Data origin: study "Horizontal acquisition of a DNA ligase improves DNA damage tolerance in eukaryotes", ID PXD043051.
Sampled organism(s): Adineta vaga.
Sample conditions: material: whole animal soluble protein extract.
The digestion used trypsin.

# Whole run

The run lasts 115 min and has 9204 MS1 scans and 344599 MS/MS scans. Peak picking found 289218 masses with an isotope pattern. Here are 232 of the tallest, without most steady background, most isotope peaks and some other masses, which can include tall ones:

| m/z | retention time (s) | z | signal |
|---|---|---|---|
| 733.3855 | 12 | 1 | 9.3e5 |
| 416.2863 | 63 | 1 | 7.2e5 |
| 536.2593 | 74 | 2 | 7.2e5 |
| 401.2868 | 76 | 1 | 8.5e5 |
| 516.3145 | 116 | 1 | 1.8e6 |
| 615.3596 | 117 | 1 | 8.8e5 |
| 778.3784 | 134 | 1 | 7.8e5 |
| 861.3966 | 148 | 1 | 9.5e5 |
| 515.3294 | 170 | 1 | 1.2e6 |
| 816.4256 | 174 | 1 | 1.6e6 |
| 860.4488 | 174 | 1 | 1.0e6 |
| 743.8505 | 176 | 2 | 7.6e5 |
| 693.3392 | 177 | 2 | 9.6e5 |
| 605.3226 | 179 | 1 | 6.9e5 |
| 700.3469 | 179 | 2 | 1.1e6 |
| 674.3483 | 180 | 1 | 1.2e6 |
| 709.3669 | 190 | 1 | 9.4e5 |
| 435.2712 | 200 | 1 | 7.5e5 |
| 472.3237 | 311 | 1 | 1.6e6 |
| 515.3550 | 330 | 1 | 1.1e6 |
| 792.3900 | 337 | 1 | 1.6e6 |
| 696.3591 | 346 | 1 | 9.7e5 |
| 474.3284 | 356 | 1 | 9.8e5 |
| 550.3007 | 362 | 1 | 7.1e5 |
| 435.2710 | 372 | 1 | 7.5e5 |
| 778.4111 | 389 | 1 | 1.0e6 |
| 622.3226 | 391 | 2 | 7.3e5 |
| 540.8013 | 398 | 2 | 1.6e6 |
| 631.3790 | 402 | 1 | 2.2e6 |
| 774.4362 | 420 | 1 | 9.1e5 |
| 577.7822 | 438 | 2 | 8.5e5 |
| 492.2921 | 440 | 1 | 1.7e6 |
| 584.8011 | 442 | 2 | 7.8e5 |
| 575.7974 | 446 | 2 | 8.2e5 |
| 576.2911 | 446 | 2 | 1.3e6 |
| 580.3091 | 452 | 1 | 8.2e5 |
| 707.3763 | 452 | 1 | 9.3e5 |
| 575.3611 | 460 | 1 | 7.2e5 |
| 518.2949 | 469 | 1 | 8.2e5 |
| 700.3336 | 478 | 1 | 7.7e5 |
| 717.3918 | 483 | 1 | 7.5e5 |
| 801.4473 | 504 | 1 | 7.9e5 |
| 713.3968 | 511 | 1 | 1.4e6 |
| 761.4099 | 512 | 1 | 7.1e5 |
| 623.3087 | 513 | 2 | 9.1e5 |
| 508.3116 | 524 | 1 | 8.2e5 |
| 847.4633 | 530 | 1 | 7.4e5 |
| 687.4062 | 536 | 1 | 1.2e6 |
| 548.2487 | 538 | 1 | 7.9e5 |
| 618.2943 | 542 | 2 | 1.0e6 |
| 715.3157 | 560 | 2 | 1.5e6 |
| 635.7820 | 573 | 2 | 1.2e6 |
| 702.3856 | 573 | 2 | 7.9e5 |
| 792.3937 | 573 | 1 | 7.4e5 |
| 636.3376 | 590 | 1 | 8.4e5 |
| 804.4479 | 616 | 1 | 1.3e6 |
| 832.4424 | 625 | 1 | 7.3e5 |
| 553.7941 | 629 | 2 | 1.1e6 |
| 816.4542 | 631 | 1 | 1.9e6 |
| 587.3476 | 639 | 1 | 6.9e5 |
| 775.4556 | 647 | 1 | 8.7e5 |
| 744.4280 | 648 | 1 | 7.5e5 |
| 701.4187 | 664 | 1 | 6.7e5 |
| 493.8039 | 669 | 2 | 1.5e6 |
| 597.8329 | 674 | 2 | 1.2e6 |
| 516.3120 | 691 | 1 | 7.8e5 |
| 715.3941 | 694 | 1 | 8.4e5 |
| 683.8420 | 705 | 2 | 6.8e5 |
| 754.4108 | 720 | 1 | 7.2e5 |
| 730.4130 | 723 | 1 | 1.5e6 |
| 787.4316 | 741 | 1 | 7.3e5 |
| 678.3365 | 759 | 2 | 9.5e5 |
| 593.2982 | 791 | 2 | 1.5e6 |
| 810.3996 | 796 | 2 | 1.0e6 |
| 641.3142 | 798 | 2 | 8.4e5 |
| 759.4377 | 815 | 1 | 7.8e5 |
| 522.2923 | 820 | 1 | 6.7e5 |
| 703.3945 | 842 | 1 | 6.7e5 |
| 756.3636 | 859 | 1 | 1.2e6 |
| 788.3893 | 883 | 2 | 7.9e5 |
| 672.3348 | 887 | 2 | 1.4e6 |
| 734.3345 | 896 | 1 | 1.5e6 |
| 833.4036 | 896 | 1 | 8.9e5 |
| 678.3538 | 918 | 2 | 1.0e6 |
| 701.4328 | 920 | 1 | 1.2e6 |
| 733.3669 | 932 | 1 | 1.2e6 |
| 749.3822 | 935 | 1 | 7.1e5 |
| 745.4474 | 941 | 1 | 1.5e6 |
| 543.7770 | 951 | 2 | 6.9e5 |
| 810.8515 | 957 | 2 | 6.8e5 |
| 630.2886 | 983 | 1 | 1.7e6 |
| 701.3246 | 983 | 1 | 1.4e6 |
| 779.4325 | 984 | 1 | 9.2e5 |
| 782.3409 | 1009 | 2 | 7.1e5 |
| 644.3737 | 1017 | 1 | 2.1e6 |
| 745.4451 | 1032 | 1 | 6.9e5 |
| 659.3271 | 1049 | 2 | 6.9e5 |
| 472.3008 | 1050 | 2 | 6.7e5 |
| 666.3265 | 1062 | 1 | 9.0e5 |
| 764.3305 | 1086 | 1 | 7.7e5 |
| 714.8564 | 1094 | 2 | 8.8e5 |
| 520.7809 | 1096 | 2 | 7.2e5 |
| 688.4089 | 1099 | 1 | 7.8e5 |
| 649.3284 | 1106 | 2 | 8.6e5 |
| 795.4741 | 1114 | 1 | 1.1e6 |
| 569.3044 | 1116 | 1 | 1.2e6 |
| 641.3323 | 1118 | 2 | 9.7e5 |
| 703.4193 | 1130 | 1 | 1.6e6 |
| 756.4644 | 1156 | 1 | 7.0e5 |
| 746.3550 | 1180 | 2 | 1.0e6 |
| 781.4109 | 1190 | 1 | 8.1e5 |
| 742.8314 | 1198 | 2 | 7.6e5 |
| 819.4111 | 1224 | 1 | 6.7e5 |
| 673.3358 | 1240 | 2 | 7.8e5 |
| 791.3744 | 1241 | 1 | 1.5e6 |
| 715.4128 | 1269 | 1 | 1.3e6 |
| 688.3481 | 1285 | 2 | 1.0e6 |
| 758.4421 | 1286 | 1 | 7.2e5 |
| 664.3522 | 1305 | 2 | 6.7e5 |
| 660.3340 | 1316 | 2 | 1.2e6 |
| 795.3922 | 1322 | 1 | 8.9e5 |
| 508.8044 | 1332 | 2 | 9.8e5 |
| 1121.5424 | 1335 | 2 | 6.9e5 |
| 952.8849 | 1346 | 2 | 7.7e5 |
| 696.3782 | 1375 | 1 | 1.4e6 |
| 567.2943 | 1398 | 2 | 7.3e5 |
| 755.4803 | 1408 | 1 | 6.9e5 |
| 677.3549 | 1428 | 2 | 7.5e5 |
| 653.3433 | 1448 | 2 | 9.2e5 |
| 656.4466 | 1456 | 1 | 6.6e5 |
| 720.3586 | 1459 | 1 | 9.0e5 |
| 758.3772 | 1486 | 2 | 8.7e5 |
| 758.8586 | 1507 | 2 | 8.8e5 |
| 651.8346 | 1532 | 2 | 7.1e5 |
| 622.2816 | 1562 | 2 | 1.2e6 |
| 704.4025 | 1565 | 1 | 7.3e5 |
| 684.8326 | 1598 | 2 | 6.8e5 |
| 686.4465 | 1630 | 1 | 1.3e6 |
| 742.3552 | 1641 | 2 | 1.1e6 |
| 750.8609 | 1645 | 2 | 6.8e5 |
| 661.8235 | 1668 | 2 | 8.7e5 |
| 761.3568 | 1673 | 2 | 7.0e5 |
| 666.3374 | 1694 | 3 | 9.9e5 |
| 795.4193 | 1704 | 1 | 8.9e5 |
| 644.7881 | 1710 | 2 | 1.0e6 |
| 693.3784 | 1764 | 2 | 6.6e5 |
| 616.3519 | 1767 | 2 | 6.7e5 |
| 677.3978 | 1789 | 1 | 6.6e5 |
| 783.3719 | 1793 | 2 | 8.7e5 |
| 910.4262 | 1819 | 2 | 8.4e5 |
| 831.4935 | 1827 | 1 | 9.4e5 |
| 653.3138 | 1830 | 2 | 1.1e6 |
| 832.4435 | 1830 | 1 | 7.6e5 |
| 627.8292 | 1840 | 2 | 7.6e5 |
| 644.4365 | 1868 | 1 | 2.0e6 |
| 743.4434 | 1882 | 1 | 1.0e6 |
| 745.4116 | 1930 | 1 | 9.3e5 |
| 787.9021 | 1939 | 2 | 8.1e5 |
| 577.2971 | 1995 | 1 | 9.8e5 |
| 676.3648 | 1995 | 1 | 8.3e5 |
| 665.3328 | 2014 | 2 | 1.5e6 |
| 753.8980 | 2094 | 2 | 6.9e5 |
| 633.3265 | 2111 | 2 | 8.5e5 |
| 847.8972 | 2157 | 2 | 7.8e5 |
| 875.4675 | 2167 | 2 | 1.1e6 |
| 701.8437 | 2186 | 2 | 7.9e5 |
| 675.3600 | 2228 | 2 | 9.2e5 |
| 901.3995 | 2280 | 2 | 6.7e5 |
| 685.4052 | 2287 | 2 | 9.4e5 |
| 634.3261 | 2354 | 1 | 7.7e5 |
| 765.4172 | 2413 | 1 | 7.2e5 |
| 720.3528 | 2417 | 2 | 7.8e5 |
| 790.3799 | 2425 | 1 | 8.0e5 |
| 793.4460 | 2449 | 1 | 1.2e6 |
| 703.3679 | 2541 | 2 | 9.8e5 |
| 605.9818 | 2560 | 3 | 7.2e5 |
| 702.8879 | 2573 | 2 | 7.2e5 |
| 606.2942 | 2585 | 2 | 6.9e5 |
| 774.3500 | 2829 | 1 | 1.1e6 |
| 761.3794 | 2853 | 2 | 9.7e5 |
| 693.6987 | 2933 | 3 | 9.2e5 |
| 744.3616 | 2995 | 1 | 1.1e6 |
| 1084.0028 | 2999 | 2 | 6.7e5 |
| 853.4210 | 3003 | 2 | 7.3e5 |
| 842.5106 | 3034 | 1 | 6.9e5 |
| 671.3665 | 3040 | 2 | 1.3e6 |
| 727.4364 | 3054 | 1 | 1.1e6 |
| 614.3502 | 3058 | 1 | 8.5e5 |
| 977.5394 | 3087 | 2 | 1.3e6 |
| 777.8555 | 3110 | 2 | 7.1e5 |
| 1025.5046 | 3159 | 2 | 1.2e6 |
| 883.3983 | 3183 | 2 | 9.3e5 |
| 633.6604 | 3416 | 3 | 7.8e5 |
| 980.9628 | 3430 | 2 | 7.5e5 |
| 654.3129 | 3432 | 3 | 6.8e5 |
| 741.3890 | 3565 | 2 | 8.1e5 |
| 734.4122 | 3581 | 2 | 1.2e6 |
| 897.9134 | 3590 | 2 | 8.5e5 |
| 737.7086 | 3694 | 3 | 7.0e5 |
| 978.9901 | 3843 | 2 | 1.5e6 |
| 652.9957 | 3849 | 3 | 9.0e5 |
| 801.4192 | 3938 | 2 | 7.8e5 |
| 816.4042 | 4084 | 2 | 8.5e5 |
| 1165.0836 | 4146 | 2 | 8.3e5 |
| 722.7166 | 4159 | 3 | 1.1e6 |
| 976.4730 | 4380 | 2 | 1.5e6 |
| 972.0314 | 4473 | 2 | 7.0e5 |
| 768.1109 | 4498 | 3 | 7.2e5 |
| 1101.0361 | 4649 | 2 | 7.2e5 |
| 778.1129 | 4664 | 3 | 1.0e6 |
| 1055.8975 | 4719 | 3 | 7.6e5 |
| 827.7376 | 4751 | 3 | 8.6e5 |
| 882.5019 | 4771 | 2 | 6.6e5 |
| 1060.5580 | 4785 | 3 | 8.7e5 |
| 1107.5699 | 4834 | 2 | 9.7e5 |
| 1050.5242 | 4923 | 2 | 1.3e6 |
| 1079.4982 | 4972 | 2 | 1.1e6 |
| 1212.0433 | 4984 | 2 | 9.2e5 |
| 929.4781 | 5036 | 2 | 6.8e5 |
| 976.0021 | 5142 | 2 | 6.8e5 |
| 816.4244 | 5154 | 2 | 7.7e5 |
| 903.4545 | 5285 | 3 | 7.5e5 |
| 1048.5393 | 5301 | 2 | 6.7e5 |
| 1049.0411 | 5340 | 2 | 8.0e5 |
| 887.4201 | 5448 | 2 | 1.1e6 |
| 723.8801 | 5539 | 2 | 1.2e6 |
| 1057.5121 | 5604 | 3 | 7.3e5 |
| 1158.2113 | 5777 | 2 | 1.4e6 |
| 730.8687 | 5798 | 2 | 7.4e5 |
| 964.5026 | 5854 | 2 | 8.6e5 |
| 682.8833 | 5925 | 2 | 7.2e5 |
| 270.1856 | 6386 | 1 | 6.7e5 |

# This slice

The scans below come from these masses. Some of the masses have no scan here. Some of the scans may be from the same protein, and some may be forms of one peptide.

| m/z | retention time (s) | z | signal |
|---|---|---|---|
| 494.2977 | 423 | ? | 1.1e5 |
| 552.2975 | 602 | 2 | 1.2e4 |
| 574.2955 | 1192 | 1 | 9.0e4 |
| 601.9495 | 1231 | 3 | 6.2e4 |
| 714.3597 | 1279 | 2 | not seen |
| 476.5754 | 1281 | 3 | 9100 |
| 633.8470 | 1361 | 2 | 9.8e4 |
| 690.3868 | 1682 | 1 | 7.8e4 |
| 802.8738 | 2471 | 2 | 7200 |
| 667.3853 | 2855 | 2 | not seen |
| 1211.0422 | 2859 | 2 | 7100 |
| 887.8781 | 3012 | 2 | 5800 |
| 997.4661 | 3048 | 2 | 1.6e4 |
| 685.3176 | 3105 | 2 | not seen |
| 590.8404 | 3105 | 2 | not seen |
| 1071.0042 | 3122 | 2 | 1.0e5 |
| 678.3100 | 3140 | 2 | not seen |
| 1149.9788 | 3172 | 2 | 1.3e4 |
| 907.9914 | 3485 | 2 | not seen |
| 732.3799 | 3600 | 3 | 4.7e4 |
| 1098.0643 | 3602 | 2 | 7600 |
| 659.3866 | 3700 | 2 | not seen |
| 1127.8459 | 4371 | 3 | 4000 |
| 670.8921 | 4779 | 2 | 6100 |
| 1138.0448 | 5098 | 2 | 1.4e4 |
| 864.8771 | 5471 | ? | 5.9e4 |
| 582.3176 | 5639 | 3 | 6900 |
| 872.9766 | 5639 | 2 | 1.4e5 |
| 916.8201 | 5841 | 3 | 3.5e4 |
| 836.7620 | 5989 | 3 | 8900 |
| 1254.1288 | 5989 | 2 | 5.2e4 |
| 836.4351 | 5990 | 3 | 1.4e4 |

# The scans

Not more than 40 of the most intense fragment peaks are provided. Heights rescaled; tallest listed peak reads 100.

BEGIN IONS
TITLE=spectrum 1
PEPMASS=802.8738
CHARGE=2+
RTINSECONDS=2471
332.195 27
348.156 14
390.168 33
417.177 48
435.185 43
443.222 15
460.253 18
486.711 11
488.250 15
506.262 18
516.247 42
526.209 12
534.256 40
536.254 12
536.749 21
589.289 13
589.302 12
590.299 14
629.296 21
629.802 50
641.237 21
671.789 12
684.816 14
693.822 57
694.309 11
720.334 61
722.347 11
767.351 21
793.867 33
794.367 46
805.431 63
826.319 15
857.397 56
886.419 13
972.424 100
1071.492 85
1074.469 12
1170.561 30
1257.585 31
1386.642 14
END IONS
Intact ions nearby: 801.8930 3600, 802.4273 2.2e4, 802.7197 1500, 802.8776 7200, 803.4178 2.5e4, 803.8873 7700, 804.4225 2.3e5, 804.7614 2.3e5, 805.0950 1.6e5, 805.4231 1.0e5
Assigned peaks:
y8 972.424
y9 1071.492
y6 720.334
y12^2 693.822
y7 857.397
b4-H2O 417.177
precursor-NH3^2 794.367
b4 435.185
b5-H2O 516.247
b5 534.256
precursor-H2O^2 793.867
y11 1257.585
y10 1170.561
y3 332.195
y11^2 629.296
y13^2 767.351
y4 460.253
a5 506.262
y4-NH3 443.222
y12-H2O^2 684.816
b3 348.156
y12 1386.642
y5 589.289
HMEQ internal 526.209
y9^2 536.254
b12^2 694.309
y8^2 486.711
Proposed sequence: AFESVVDHMEQNAK, 99%
Protein: Fas-binding factor 1 C-terminal domain-containing protein (EDS130_LOCUS15539, A0A814HQF8, Adineta ricciae)

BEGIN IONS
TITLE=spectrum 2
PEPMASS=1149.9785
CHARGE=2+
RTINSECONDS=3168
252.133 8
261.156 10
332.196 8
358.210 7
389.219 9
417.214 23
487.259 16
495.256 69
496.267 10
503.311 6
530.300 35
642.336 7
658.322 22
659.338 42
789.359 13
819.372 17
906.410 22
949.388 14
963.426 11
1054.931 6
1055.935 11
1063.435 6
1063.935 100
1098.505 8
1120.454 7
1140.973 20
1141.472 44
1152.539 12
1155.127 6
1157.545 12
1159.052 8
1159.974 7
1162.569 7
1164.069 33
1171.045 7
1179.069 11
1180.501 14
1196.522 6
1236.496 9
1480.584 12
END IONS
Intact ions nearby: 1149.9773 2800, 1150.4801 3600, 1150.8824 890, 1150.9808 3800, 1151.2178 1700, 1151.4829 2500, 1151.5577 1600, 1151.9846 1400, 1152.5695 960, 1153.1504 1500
Assigned peaks:
y18^2 1063.935
y4 495.256
precursor-NH3^2 1141.472
b6 659.338
b5 530.300
b4 417.214
y5 658.322
b8 906.410
precursor-H2O^2 1140.973
b7 819.372
PFIE internal 487.259
y7 949.388
y6 789.359
y13 1480.584
b9 963.426
y2 261.156
a4 389.219
y3 332.196
b3-H2O 252.133
y9 1120.454
y18-H2O^2 1054.931
y8 1063.435
Proposed sequence: ATPFIEC(cam)SGTDGNC(cam)MYYANK, 99%
Protein: Collagen IV NC1 domain-containing protein (EDS130_LOCUS24176, A0A814UNS9, Adineta ricciae)

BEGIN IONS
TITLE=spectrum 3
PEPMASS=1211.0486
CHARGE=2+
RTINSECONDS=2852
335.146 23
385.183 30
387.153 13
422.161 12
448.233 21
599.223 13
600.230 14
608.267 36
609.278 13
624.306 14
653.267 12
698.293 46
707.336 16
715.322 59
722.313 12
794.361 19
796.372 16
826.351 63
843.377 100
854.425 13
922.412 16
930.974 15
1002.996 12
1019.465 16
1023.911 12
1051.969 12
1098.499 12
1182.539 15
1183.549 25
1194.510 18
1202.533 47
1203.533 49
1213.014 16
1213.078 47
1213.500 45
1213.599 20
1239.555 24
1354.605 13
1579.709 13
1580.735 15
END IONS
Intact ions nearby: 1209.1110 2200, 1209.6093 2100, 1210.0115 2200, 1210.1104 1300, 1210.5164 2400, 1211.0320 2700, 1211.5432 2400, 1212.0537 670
Assigned peaks: no ion series assigned
Proposed sequence: no confident match

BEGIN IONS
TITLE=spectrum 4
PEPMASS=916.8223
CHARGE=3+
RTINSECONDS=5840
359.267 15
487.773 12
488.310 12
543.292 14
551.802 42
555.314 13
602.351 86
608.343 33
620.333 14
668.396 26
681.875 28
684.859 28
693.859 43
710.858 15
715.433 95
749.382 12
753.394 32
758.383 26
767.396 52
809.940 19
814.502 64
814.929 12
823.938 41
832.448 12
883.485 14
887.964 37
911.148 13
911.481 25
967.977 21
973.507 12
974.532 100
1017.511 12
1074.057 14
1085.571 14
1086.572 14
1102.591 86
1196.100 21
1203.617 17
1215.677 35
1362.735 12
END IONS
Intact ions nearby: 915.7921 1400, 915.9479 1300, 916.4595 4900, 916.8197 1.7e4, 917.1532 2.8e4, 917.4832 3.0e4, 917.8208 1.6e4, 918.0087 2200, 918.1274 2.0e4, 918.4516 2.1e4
Assigned peaks:
y8 974.532
y6 715.433
y5 602.351
y7 814.502
b17^2 887.964
b14-NH3^2 684.859
b6 668.396
b15-NH3^2 758.383
precursor-NH3^3 M+1 911.481
b18^2 967.977
y22^2 1203.617
y3 359.267
b9 883.485
y9-H2O^2 543.292
y9-H2O M+1 1086.572
b20^2 1074.057
y9-H2O 1085.571
b13-H2O^2 620.333
precursor-NH3^3 911.148
b5 555.314
b19^2 1017.511
b16-NH3^2 814.929
y4 488.310
y8^2 487.773
Proposed sequence: IKTPDIGGTATTTQFIEC(cam)VLNEIVK, 90%
Protein: Isopropylmalate dehydrogenase-like domain-containing protein (BJG266_LOCUS19974, A0A813U1N6, Adineta steineri)

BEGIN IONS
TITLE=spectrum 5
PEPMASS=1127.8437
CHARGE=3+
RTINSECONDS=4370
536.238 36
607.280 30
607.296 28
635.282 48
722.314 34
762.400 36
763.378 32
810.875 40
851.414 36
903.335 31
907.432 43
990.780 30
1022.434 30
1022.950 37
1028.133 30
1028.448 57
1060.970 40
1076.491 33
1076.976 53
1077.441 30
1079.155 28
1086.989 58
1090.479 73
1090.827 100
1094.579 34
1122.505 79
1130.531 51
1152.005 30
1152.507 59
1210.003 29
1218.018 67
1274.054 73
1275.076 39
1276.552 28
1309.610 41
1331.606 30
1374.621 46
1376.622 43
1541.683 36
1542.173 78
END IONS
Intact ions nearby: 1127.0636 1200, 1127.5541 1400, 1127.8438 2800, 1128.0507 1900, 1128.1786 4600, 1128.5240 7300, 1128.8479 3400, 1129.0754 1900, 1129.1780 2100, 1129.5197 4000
Assigned peaks:
y28^2 M+1 1542.173
y23^2 1274.054
y21^2 M+1 1152.507
b5 635.282
y9 907.432
y15^2 810.875
y28^2 1541.683
b6 722.314
y7 763.378
y21^2 1152.005
Proposed sequence: LWDGYSLLMMQGNDHGYHQDLGSAGSC(cam)LQK, 90%
Protein: Collagen IV NC1 domain-containing protein (EDS130_LOCUS24176, A0A814UNS9, Adineta ricciae)

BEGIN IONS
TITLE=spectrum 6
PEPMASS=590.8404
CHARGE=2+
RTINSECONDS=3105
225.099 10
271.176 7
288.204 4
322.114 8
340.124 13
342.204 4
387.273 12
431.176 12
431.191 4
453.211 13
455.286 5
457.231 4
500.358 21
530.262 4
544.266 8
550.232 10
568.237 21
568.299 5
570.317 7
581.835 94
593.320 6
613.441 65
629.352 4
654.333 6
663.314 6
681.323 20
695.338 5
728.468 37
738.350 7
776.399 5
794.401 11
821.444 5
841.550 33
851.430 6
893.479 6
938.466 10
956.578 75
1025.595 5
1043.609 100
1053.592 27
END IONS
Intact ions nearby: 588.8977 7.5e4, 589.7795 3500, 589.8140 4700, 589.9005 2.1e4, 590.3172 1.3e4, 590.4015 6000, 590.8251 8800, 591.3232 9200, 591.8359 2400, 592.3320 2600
Assigned peaks:
y9 1043.609
precursor-H2O^2 581.835
y8 956.578
y5 613.441
y6 728.468
y7 841.550
y4 500.358
b5 568.237
b6 681.323
b3 340.124
b4 453.211
SDID internal 431.176
y3 387.273
b7 794.401
b5-H2O 550.232
b2 225.099
b3-H2O 322.114
y2-NH3 271.176
b8 893.479
b6-H2O 663.314
y9-H2O 1025.595
IDIL internal 455.286
b7-H2O 776.399
DIDI internal 457.231
y2 288.204
IDI internal 342.204
Proposed sequence: HSDIDILVIR, 80%; or HSDIDIIVIR, 15%
I/L variants: identical fragment masses.
Protein: Isopropylmalate dehydrogenase-like domain-containing protein (BJG266_LOCUS19974, A0A813U1N6, Adineta steineri) (or a close relative)

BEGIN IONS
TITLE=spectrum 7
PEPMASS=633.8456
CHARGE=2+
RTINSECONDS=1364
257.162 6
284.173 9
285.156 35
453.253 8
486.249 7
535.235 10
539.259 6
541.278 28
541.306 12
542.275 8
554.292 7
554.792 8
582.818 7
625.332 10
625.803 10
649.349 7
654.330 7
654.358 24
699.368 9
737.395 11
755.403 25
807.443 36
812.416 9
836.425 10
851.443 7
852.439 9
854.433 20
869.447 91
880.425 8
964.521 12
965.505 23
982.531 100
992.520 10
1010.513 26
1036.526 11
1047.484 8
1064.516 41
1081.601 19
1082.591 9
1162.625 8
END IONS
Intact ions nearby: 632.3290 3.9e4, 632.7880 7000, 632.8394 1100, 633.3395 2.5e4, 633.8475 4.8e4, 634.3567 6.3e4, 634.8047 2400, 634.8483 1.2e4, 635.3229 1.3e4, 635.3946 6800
Assigned peaks:
y8 982.531
y7 869.447
b3 285.156
y4 541.278
y6 755.403
y5 654.358
b9-H2O 965.505
y9 1081.601
y9^2 541.306
y8-H2O 964.521
y6-H2O 737.395
precursor-NH3^2 625.332
y2 284.173
y7-H2O 851.443
a3 257.162
Proposed sequence: NAVLNTIQEHK, 99%
Protein: Isopropylmalate dehydrogenase-like domain-containing protein (BJG266_LOCUS19974, A0A813U1N6, Adineta steineri)

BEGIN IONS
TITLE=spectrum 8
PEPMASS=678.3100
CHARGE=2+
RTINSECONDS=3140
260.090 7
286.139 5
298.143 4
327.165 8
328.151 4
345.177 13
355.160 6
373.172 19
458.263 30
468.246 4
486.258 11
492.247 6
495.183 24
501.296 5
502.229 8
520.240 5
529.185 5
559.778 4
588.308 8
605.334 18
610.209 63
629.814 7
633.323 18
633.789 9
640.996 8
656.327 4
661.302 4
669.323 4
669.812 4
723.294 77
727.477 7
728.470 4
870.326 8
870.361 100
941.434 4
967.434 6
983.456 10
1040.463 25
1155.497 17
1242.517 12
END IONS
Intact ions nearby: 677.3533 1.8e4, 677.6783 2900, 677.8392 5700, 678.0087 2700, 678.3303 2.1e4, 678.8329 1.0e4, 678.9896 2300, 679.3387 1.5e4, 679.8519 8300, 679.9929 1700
Assigned peaks:
y6 870.361
y5 723.294
y4 610.209
a5 458.263
y8 1040.463
y3 495.183
b4 373.172
a6 605.334
b6 633.323
y9 1155.497
a4 345.177
y10 1242.517
b5 486.258
y7 983.456
SDG internal 260.090
b4-H2O 355.160
DGL internal 286.139
b5-H2O 468.246
b3-H2O 298.143
Proposed sequence: LSDGLFIDC(cam)C(cam)R, 99%
Protein: Isopropylmalate dehydrogenase-like domain-containing protein (BJG266_LOCUS19974, A0A813U1N6, Adineta steineri)

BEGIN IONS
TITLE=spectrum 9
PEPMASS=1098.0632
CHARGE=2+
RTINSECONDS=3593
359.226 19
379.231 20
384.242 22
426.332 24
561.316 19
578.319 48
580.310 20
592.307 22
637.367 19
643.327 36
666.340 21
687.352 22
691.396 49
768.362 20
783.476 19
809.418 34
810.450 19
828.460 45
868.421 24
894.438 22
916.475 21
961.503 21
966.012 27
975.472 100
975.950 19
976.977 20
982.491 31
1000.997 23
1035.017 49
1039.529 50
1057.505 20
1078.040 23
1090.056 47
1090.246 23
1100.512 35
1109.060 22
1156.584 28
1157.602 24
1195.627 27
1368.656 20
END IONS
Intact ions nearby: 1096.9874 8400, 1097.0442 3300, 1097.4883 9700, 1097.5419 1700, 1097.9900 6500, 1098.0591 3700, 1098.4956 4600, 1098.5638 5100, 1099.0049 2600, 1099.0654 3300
Assigned peaks:
b18^2 975.472
y9 1039.529
b6 691.396
b5 578.319
b7 828.460
y5 643.327
y15^2 809.418
y8 982.491
b11 1156.584
y18^2 966.012
y11 1195.627
y7-NH3 868.421
y17^2 916.475
b7-H2O 810.450
Proposed sequence: YTVTLIHGDGVGPELMEHVK, 99%
Protein: Isopropylmalate dehydrogenase-like domain-containing protein (BJG266_LOCUS19974, A0A813U1N6, Adineta steineri)

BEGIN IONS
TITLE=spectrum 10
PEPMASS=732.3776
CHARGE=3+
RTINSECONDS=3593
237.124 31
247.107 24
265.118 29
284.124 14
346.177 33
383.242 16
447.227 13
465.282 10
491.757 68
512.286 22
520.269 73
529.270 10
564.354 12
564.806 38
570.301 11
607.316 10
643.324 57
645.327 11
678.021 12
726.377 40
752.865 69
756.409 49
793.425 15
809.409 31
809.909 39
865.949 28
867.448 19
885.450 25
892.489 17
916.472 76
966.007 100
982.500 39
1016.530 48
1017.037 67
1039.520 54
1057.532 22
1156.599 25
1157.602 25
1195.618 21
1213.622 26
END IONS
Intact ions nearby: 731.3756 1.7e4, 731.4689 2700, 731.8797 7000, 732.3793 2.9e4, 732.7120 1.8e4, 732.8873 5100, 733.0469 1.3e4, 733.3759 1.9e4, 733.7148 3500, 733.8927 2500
The same neutral mass as scan 9, at another charge and at about the same time. Recurring here: that scan's b11, y5, y8, y9, y11, y15^2, y17^2 and y18^2.
Assigned peaks:
y18^2 966.007
y17^2 916.472
y9^2 520.269
y14^2 752.865
y8^2 491.757
y19^2 M+1 1017.037
y5 643.324
y9 1039.520
y6 756.409
y19^2 1016.530
precursor-H2O^3 726.377
y15^2 M+1 809.909
y8 982.500
b3-H2O 346.177
a2 237.124
y15^2 809.409
b2 265.118
y16^2 865.949
b12 1213.622
b11 M+1 1157.602
y7 885.450
b11 1156.599
b2-H2O 247.107
y4 512.286
b10 1057.532
y11 1195.618
y7-H2O 867.448
y3 383.242
GPE internal 284.124
b4-H2O 447.227
y19^3 678.021
b12^2 607.316
b10^2 529.270
TLIH internal 465.282
Proposed sequence: YTVTLIHGDGVGPELMEHVK, 99%
Protein: Isopropylmalate dehydrogenase-like domain-containing protein (BJG266_LOCUS19974, A0A813U1N6, Adineta steineri)

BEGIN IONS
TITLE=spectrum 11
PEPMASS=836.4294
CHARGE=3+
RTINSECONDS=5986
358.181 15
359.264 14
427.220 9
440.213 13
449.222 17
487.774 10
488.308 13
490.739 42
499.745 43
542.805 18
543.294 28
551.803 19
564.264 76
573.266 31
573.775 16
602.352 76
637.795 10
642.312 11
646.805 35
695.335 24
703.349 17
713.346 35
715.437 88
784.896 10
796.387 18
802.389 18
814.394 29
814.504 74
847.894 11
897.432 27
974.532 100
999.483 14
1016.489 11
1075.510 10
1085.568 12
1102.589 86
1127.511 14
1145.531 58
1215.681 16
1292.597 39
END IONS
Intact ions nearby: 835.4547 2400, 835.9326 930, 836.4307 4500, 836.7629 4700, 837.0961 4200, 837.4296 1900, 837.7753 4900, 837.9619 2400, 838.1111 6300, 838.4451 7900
Compared with scan 4, this peptide measures about 241.18 Da lighter. Recurring here: scan 4's y3, y4, y5, y6, y7, y8 and y8^2. Moved by the same mass: scan 4's b6 to 427.220 (b4 here), b9 to 642.312 (b7 here).
Assigned peaks:
y8 974.532
y6 715.437
y5 602.352
y7 814.504
b8 713.346
b9 814.394
b10-H2O 897.432
b8-H2O 695.335
b9-H2O 796.387
b12-NH3 1127.511
y3 359.264
y4 488.308
PDIGG internal 440.213
y9-H2O 1085.568
b11 1016.489
b7 642.312
y8^2 487.774
b4 427.220
Proposed sequence: TPDIGGTATTTQFIEC(cam)VLNEIVK, 99%
Protein: Isopropylmalate dehydrogenase-like domain-containing protein (BJG266_LOCUS19974, A0A813U1N6, Adineta steineri)

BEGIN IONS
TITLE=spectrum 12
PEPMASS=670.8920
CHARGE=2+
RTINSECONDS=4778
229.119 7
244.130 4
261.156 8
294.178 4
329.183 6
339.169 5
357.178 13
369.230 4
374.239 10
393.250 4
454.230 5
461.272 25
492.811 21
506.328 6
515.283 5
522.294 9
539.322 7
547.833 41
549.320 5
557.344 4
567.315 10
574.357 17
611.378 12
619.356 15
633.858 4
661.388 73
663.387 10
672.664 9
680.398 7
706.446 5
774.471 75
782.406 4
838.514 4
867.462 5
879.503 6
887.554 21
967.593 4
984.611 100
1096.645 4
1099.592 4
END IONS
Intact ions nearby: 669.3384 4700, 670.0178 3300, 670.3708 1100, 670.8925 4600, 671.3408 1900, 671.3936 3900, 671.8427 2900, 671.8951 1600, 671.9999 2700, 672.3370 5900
Assigned peaks:
y9 984.611
y7 774.471
y6 661.388
y4 461.272
y8 887.554
y9^2 492.811
b3 357.178
PLIISS internal 611.378
b5 567.315
y3 374.239
y2 261.156
a5 539.322
b6 680.398
a3 329.183
b3-H2O 339.169
b4 454.230
y2-NH3 244.130
Proposed sequence: LNEPLIISSLNK, 75%

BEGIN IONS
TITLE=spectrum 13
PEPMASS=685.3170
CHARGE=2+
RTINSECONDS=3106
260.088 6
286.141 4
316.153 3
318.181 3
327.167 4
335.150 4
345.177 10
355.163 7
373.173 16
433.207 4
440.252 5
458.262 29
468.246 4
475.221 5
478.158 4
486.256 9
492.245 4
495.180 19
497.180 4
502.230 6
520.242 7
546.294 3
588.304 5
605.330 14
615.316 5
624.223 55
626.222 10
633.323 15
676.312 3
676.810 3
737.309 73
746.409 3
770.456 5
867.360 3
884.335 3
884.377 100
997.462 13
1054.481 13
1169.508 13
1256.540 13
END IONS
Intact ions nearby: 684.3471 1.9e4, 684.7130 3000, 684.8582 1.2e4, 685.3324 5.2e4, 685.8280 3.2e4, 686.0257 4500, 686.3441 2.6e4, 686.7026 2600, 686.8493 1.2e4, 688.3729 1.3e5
Assigned peaks:
y6 884.377
y5 737.309
y4 624.223
a5 458.262
y3 495.180
b4 373.173
b6 633.323
a6 605.330
y10 1256.540
y7 997.462
y8 1054.481
y9 1169.508
a4 345.177
b5 486.256
b4-H2O 355.163
SDG internal 260.088
b6-H2O 615.316
y2 335.150
DGL internal 286.141
DGLF internal 433.207
b5-H2O 468.246
y3-NH3 478.158
b3 316.153
precursor-H2O^2 M+1 676.810
b7 746.409
GLF internal 318.181
precursor-H2O^2 676.312
Proposed sequence: LSDGLFIEC(cam)C(cam)R, 99%
Protein: a variant or close relative of Isopropylmalate dehydrogenase-like domain-containing protein (BJG266_LOCUS19974, A0A813U1N6, Adineta steineri)

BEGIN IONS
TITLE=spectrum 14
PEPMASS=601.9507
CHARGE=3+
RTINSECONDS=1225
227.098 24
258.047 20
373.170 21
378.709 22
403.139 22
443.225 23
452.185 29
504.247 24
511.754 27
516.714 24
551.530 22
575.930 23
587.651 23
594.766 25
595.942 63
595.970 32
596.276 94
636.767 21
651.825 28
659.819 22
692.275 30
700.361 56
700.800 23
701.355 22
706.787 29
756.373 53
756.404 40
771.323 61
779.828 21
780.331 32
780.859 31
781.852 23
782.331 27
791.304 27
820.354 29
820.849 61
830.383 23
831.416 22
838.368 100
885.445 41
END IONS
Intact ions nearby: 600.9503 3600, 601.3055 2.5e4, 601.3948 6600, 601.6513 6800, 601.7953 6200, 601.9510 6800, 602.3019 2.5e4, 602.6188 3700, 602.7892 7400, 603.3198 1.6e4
Assigned peaks: no ion series assigned
Proposed sequence: not identified

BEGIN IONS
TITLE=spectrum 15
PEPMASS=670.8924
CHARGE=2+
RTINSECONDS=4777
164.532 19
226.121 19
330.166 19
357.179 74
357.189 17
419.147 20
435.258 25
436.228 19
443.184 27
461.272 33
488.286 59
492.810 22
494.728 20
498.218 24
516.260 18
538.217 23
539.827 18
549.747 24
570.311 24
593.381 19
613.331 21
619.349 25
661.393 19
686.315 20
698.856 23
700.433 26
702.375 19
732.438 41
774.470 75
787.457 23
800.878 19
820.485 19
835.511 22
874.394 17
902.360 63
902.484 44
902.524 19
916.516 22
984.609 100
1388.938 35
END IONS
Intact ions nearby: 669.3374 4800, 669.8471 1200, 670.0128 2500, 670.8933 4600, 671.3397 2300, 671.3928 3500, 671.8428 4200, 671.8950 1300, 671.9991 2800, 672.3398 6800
Assigned peaks:
y9 984.609
y7 774.470
b3 357.179
y4 461.272
y9^2 492.810
y6 661.393
Proposed sequence: LNELPIISSLNK, 80%; or LNEPLIISSLNK, 10%
Two adjacent residues could be the other way round.
Protein: WSC domain-containing protein (EDS130_LOCUS14686, A0A814GJ39, Adineta ricciae), if the peptide is right

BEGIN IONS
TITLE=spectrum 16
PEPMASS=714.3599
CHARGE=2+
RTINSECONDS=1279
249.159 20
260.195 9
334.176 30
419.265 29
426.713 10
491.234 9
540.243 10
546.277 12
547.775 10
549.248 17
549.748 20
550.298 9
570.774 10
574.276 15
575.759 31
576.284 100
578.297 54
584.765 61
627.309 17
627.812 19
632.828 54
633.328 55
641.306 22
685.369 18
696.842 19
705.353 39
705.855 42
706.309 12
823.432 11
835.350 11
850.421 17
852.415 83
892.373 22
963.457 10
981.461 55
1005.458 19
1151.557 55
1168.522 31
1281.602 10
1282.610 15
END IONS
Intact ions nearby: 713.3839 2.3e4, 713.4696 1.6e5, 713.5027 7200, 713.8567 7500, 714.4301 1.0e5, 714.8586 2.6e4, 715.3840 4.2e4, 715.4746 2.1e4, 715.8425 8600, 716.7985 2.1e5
Assigned peaks: no ion series assigned
Proposed sequence: no confident match

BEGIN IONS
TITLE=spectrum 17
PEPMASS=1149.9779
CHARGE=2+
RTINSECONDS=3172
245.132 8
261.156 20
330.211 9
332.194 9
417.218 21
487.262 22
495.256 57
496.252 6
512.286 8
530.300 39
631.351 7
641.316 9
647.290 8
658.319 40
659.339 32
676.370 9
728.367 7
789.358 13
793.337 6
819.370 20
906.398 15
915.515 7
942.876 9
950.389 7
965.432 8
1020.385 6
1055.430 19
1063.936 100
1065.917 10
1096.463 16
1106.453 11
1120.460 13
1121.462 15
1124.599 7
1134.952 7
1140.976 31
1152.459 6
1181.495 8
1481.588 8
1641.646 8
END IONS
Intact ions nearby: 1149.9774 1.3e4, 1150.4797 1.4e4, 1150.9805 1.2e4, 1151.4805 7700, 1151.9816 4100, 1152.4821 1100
The same precursor as scan 2 and at about the same time. Shared peaks include scan 2's b8, y2, y3, y4, y5, y6, y9 and y18^2.
Assigned peaks:
y18^2 1063.936
y4 495.256
y5 658.319
b5 530.300
b6 659.339
precursor-H2O^2 1140.976
b4 417.218
y2 261.156
b7 819.370
y18-NH3^2 1055.430
b8 906.398
y9 M+1 1121.462
y6 789.358
y9 1120.460
y3 332.194
b15 1641.646
PFIEC(cam) internal 647.290
b5-H2O 512.286
Proposed sequence: ATPFIEC(cam)SGTDGNC(cam)MYYANK, 99%
Protein: Collagen IV NC1 domain-containing protein (EDS130_LOCUS24176, A0A814UNS9, Adineta ricciae)

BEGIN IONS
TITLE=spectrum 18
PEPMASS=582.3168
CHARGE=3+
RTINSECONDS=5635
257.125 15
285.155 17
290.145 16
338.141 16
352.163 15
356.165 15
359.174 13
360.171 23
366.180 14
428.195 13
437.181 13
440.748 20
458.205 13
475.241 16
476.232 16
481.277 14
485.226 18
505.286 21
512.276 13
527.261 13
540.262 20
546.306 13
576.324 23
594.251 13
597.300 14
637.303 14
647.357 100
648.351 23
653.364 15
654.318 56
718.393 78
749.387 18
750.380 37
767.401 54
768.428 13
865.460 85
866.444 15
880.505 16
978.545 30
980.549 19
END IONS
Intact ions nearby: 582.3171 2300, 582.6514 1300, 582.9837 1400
Assigned peaks:
y6 647.357
y8 865.460
y7 718.393
b7 654.318
b8 767.401
b8-NH3 750.380
y9 978.545
y5 576.324
y4 505.286
b8-H2O 749.387
b9 880.505
AAN internal 257.125
b6 597.300
b7-NH3 637.303
NML internal 359.174
Proposed sequence: NIANPSGILFAAANMLK, 99%
Protein: Isopropylmalate dehydrogenase-like domain-containing protein (BJG266_LOCUS19974, A0A813U1N6, Adineta steineri)

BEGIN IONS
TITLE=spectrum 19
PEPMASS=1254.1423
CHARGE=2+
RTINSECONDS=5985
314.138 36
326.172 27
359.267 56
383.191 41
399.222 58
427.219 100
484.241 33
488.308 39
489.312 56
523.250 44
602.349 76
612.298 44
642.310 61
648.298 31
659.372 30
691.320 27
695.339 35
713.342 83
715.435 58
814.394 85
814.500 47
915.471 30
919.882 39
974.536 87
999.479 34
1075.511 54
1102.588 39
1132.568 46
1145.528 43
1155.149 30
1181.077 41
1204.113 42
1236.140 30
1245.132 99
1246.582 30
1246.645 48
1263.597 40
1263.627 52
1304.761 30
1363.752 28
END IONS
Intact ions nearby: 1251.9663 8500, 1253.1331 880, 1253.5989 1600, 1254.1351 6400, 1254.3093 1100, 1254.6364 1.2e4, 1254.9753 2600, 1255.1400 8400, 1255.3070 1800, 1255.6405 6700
Same neutral mass as scan 11, at another charge and at about the same time. The peaks in common include scan 11's b8, b9, y3, y4, y5, y6, y7 and y8.
Assigned peaks:
b4 427.219
precursor-H2O^2 1245.132
y8 974.536
b9 814.394
b8 713.342
y5 602.349
b7 642.310
y6 715.435
a4 399.222
y3 359.267
y7 814.500
b6-H2O 523.250
PDIG internal 383.191
y4 488.308
b3 314.138
b8-H2O 695.339
b5 484.241
PDI internal 326.172
Proposed sequence: TPDIGGTATTTQFIEC(cam)VLNEIVK, 99%
Protein: Isopropylmalate dehydrogenase-like domain-containing protein (BJG266_LOCUS19974, A0A813U1N6, Adineta steineri)

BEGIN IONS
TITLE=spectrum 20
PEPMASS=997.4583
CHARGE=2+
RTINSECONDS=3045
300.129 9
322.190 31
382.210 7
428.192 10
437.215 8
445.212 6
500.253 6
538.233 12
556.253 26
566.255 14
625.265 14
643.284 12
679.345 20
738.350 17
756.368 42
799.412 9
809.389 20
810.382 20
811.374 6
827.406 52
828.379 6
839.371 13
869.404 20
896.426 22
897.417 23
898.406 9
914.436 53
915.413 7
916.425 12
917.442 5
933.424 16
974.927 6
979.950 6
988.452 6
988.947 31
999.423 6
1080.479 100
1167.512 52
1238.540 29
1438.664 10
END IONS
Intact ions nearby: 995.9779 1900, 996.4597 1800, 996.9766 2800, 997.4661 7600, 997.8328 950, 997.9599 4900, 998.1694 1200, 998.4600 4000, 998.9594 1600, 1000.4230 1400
Assigned peaks:
y9 1080.479
b11 914.436
b10 827.406
y10 1167.512
b9 756.368
y2 322.190
precursor-NH3^2 988.947
y11 1238.540
b7 556.253
b11-NH3 897.417
b11-H2O 896.426
b10-NH3 810.382
b10-H2O 809.389
y17^2 869.404
y5 679.345
b9-H2O 738.350
y18^2 933.424
b8-H2O 625.265
y4 566.255
y6 839.371
b8 643.284
b7-H2O 538.233
b6 428.192
y13 1438.664
QGGG internal 300.129
a10 799.412
y3 437.215
precursor-H2O^2 988.452
Proposed sequence: GAQGGGQSLASPGSC(cam)LEDFR, 99%
Protein: a variant or close relative of Collagen IV NC1 domain-containing protein (EDS130_LOCUS24176, A0A814UNS9, Adineta ricciae)

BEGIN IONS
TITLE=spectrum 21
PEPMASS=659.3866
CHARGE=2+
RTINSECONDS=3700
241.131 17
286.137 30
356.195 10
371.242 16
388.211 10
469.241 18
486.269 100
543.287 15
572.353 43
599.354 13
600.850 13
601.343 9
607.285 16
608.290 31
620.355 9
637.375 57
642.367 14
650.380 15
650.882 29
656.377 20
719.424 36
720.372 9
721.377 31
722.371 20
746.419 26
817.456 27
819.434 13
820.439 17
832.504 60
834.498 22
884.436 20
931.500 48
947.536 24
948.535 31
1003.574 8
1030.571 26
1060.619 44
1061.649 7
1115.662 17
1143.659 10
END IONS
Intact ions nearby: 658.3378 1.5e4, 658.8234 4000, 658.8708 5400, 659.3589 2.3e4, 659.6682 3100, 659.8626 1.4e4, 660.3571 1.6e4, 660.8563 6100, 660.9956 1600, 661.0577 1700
Assigned peaks:
b4 486.269
y7 832.504
b8 931.500
y9 1060.619
y5 572.353
y6 719.424
precursor-NH3^2 650.882
b7 817.456
b9 1030.571
b6 746.419
y8 947.536
b4-NH3 469.241
b2-NH3 241.131
a10 1115.662
b3 371.242
precursor-H2O^2 650.380
b5 599.354
b10 1143.659
Proposed sequence: TRLDLFANVIR, 99%
Protein: Isopropylmalate dehydrogenase-like domain-containing protein (BJG266_LOCUS19974, A0A813U1N6, Adineta steineri)

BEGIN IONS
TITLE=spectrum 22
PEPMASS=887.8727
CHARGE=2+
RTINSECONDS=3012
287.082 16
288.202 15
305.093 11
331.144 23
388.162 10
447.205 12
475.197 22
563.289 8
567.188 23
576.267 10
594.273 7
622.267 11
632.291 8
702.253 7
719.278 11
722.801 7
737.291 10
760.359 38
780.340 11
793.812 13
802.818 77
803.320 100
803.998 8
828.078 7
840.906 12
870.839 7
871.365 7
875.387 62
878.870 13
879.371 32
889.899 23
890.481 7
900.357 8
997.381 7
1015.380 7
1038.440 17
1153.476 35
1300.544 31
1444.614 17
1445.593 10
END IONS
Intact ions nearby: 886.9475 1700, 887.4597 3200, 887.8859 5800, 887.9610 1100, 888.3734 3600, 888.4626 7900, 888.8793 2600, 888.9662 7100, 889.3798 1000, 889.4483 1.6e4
Assigned peaks:
y13^2 M+1 803.320
y13^2 802.818
y7 875.387
y6 760.359
y9 1153.476
y10 1300.544
b3 331.144
b5 475.197
y8 1038.440
C(cam)GS-H2O internal 287.082
y2 288.202
precursor-H2O^2 878.870
y13-H2O^2 793.812
a5 447.205
b7-H2O 719.278
b6 622.267
C(cam)GS internal 305.093
b7 737.291
b4 388.162
b8 900.357
b9-H2O 997.381
a6 594.273
b9 1015.380
y12^2 722.801
Proposed sequence: GLC(cam)GSFDYDQDNDLR, 99%
Protein: VWFD domain-containing protein (EDS130_LOCUS17112, A0A814JWP0, Adineta ricciae)

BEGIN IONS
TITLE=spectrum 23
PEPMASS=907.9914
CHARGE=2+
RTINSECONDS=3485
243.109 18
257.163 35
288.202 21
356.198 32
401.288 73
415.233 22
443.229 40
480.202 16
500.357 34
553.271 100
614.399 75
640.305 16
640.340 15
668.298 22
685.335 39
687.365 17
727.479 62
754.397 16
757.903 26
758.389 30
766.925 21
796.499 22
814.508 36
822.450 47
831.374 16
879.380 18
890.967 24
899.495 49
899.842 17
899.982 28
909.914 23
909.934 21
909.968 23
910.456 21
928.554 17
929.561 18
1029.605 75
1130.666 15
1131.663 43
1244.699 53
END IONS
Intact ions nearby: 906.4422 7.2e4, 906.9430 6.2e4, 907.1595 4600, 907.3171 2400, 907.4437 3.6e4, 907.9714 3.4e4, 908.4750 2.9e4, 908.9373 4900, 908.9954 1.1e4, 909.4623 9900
Assigned peaks:
b6-H2O 553.271
y5 614.399
y9 1029.605
y3 401.288
y6 727.479
y11 1244.699
y15^2 822.450
b5 443.229
b7 685.335
y7 814.508
a3 257.163
y4 500.357
b4 356.198
b7-NH3 668.298
a5 415.233
y7-H2O 796.499
y2 288.202
QN internal 243.109
y8 M+1 929.561
y8 928.554
y10 1130.666
Proposed sequence: GNIASQNTTNSLNVLLR, 99%
Protein: a variant or close relative of Isopropylmalate dehydrogenase-like domain-containing protein (BJG266_LOCUS19974, A0A813U1N6, Adineta steineri)

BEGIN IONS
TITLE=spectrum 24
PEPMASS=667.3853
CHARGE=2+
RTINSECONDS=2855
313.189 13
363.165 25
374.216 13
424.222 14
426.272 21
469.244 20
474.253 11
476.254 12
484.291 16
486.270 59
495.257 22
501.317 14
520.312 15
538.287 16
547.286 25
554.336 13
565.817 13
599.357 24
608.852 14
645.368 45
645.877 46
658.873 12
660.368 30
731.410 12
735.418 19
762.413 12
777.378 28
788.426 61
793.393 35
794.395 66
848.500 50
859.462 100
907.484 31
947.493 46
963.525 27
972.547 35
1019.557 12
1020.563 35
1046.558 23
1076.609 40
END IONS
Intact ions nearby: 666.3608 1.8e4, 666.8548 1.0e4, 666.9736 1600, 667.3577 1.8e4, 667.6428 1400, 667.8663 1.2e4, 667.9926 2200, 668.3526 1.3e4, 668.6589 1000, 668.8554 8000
Assigned peaks:
b4 486.270
y7 848.500
b8 947.493
y9 1076.609
y8 963.525
b5 599.357
b9 1046.558
b4-NH3 469.244
y6 735.418
y4-NH3 484.291
y4 501.317
b6 762.413
precursor-NH3^2 658.873
b8^2 474.253
Proposed sequence: TRLDLYANVIR, 99%
Protein: a variant or close relative of Isopropylmalate dehydrogenase-like domain-containing protein (BJG266_LOCUS19974, A0A813U1N6, Adineta steineri)

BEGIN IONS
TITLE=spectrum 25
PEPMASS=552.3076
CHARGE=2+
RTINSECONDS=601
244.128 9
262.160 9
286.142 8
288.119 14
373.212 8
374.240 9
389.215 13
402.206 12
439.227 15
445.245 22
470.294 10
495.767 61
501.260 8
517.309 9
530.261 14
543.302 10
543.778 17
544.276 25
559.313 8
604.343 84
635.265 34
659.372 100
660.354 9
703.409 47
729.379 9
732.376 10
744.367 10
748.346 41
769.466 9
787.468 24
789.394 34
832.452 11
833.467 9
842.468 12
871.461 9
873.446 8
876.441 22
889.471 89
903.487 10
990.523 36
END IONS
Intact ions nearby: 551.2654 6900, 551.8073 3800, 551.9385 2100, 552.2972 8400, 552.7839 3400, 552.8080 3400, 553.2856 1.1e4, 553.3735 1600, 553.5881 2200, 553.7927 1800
Assigned peaks:
y8 889.471
y5 604.343
y9^2 495.767
y6 703.409
y9 990.523
y8^2 445.245
TGE internal 288.119
y3 389.215
y7 832.452
precursor-H2O^2 543.302
y8-H2O 871.461
y4 517.309
GEV internal 286.142
Proposed sequence: LTGEVSKVDR, 99%
Protein: 18 kDa Sin3-associated polypeptide (IZO911_LOCUS7168, A0A814CCZ0, Adineta steineri)

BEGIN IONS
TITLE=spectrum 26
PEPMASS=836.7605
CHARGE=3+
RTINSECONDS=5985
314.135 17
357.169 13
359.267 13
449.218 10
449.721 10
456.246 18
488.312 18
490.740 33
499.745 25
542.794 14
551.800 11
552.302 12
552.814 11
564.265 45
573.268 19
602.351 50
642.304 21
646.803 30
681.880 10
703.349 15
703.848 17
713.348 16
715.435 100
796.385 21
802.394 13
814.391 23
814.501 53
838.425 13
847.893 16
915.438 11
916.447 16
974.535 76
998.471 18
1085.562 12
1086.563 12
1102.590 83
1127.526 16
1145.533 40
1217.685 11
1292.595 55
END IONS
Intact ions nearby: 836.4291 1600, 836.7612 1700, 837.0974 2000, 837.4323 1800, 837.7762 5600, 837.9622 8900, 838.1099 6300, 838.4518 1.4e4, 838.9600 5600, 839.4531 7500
Compared with scan 19, the neutral mass is about 0.99 Da heavier. Recurring here: that scan's b8, b9, y3, y4, y5, y6, y7 and y8.
Assigned peaks:
y6 715.435
y8 974.535
b13 1292.595
y7 814.501
y5 602.351
b12 1145.533
b9 814.391
b9-H2O 796.385
b7 642.304
y4 488.312
VLNE internal 456.246
b11-H2O 998.471
b3 314.135
b8 713.348
b12-H2O 1127.526
y3 359.267
y9^2 552.302
y9-NH3 1086.563
y9-H2O 1085.562
b10 915.438
Proposed sequence: TPDIGGTATTTQ(deam)FIEC(cam)VLNEIVK, 95%
Protein: Isopropylmalate dehydrogenase-like domain-containing protein (BJG266_LOCUS19974, A0A813U1N6, Adineta steineri)

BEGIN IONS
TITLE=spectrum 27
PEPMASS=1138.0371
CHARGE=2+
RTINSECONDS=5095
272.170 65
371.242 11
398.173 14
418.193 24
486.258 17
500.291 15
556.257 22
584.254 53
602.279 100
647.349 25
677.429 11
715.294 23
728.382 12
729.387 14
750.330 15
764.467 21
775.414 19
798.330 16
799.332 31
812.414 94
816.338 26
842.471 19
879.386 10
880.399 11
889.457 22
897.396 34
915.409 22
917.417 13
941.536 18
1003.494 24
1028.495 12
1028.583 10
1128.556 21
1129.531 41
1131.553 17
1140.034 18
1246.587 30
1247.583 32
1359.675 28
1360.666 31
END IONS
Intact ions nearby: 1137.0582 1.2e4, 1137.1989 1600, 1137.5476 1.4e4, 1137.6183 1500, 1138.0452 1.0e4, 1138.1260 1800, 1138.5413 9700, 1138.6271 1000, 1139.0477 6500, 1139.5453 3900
Assigned peaks:
y2 272.170
b4 584.254
b7-H2O 897.396
y10 M+1 1247.583
b6-H2O M+1 799.332
y10 1246.587
y11 1359.675
b6 816.338
y5 647.349
y8 1003.494
b5 715.294
a4 556.257
b7 915.409
y7 889.457
y6 775.414
y9 1131.553
b6-H2O 798.330
y4 500.291
b3 398.173
b8 1028.495
y3 371.242
Proposed sequence: FSYWMTVIDQNNQFEVPR picked at isotope +1, 99%
Protein: Collagen IV NC1 domain-containing protein (EDS130_LOCUS24176, A0A814UNS9, Adineta ricciae)

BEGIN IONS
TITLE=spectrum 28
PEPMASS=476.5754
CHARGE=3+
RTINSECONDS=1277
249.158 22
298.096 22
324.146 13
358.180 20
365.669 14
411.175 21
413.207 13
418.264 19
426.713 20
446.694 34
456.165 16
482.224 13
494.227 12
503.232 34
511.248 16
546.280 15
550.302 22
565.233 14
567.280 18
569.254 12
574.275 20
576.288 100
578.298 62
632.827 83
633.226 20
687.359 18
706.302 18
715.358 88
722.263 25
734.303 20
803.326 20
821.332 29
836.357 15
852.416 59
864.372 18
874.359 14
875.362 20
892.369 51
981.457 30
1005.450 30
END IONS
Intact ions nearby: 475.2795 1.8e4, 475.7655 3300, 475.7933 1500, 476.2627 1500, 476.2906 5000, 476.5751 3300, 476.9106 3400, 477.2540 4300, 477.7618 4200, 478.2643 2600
Assigned peaks: no ion series assigned
Proposed sequence: no confident match

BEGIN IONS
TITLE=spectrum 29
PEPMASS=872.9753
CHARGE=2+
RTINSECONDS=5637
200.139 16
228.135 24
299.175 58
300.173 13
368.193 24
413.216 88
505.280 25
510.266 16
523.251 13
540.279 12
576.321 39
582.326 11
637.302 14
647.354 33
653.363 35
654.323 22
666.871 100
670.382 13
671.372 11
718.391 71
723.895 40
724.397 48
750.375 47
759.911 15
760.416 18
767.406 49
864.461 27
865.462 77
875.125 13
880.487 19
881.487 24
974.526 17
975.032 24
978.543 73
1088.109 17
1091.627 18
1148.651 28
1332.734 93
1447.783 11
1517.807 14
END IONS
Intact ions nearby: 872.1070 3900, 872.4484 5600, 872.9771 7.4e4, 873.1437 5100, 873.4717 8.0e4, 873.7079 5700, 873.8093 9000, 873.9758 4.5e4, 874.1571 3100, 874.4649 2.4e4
The same neutral mass as scan 18, at another charge and at about the same time. The peaks in common include that scan's b8, b9, y4, y5, y6, y7, y8 and y9.
Assigned peaks:
y13^2 666.871
y13 1332.734
b4 413.216
y8 865.462
y9 978.543
y7 718.391
b3 299.175
b8 767.406
y14^2 M+1 724.397
b8-NH3 750.375
y14^2 723.895
y5 576.321
y6 647.354
y11 1148.651
precursor-NH3^2 864.461
y4 505.280
b2 228.135
b7 654.323
b9 880.487
y10 1091.627
a2 200.139
b5 510.266
y15 1517.807
Proposed sequence: NIANPSGILFAAANMLK, 99%
Protein: Isopropylmalate dehydrogenase-like domain-containing protein (BJG266_LOCUS19974, A0A813U1N6, Adineta steineri)

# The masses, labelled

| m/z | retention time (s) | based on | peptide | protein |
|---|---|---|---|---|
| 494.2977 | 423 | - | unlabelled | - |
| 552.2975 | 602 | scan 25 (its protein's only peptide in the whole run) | LTGEVSKVDR | 18 kDa Sin3-associated polypeptide (A0A814CCZ0) (rests on one peptide) |
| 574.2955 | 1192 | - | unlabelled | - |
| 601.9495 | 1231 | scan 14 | unlabelled | - |
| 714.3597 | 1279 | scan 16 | unlabelled | - |
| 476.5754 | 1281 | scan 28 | unlabelled | - |
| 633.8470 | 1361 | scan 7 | NAVLNTIQEHK | Isopropylmalate dehydrogenase-like domain-containing protein (A0A813U1N6) |
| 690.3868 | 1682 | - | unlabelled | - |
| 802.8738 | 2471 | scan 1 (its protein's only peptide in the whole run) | AFESVVDHMEQNAK | Fas-binding factor 1 C-terminal domain-containing protein (A0A814HQF8) (rests on one peptide) |
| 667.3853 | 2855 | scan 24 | TRLDLYANVIR | a variant or close relative of Isopropylmalate dehydrogenase-like domain-containing protein (A0A813U1N6) |
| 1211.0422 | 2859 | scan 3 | unlabelled | - |
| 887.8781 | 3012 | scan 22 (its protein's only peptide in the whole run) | GLC(cam)GSFDYDQDNDLR | VWFD domain-containing protein (A0A814JWP0) (rests on one peptide) |
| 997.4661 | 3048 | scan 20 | GAQGGGQSLASPGSC(cam)LEDFR | a variant or close relative of Collagen IV NC1 domain-containing protein (A0A814UNS9) |
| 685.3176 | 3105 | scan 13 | LSDGLFIEC(cam)C(cam)R | a variant or close relative of Isopropylmalate dehydrogenase-like domain-containing protein (A0A813U1N6) |
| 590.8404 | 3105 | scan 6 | HSDIDILVIR (I or L uncertain) | Isopropylmalate dehydrogenase-like domain-containing protein (A0A813U1N6) (or a close relative) |
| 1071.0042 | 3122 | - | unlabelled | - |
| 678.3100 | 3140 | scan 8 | LSDGLFIDC(cam)C(cam)R | Isopropylmalate dehydrogenase-like domain-containing protein (A0A813U1N6) |
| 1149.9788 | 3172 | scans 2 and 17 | ATPFIEC(cam)SGTDGNC(cam)MYYANK | Collagen IV NC1 domain-containing protein (A0A814UNS9) |
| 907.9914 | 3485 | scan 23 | GNIASQNTTNSLNVLLR | a variant or close relative of Isopropylmalate dehydrogenase-like domain-containing protein (A0A813U1N6) |
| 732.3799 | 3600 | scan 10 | YTVTLIHGDGVGPELMEHVK | Isopropylmalate dehydrogenase-like domain-containing protein (A0A813U1N6) |
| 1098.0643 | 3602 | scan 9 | YTVTLIHGDGVGPELMEHVK | Isopropylmalate dehydrogenase-like domain-containing protein (A0A813U1N6) |
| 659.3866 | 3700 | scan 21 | TRLDLFANVIR | Isopropylmalate dehydrogenase-like domain-containing protein (A0A813U1N6) |
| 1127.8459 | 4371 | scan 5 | LWDGYSLLMMQGNDHGYHQDLGSAGSC(cam)LQK | Collagen IV NC1 domain-containing protein (A0A814UNS9) |
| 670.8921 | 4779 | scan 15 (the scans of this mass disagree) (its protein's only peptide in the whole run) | LNELPIISSLNK (uncertain) | WSC domain-containing protein (A0A814GJ39), if the peptide is right (rests on one peptide) |
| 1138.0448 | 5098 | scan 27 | FSYWMTVIDQNNQFEVPR picked at isotope +1 | Collagen IV NC1 domain-containing protein (A0A814UNS9) |
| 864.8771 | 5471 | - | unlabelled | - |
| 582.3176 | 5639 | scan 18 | NIANPSGILFAAANMLK | Isopropylmalate dehydrogenase-like domain-containing protein (A0A813U1N6) |
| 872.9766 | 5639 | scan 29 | NIANPSGILFAAANMLK | Isopropylmalate dehydrogenase-like domain-containing protein (A0A813U1N6) |
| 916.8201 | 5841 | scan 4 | IKTPDIGGTATTTQFIEC(cam)VLNEIVK | Isopropylmalate dehydrogenase-like domain-containing protein (A0A813U1N6) |
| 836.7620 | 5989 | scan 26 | TPDIGGTATTTQ(deam)FIEC(cam)VLNEIVK | Isopropylmalate dehydrogenase-like domain-containing protein (A0A813U1N6) |
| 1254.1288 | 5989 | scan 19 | TPDIGGTATTTQFIEC(cam)VLNEIVK | Isopropylmalate dehydrogenase-like domain-containing protein (A0A813U1N6) |
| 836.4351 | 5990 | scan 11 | TPDIGGTATTTQFIEC(cam)VLNEIVK | Isopropylmalate dehydrogenase-like domain-containing protein (A0A813U1N6) |

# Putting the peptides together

- Scans 2, 5, 17, 20 and 27: 4 peptides of Collagen IV NC1 domain-containing protein (EDS130_LOCUS24176, A0A814UNS9, Adineta ricciae) or of its close relatives.
- Scans 4, 6, 7, 8, 9, 10, 11, 13, 18, 19, 21, 23, 24, 26 and 29: 11 peptides of Isopropylmalate dehydrogenase-like domain-containing protein (BJG266_LOCUS19974, A0A813U1N6, Adineta steineri) or of its close relatives.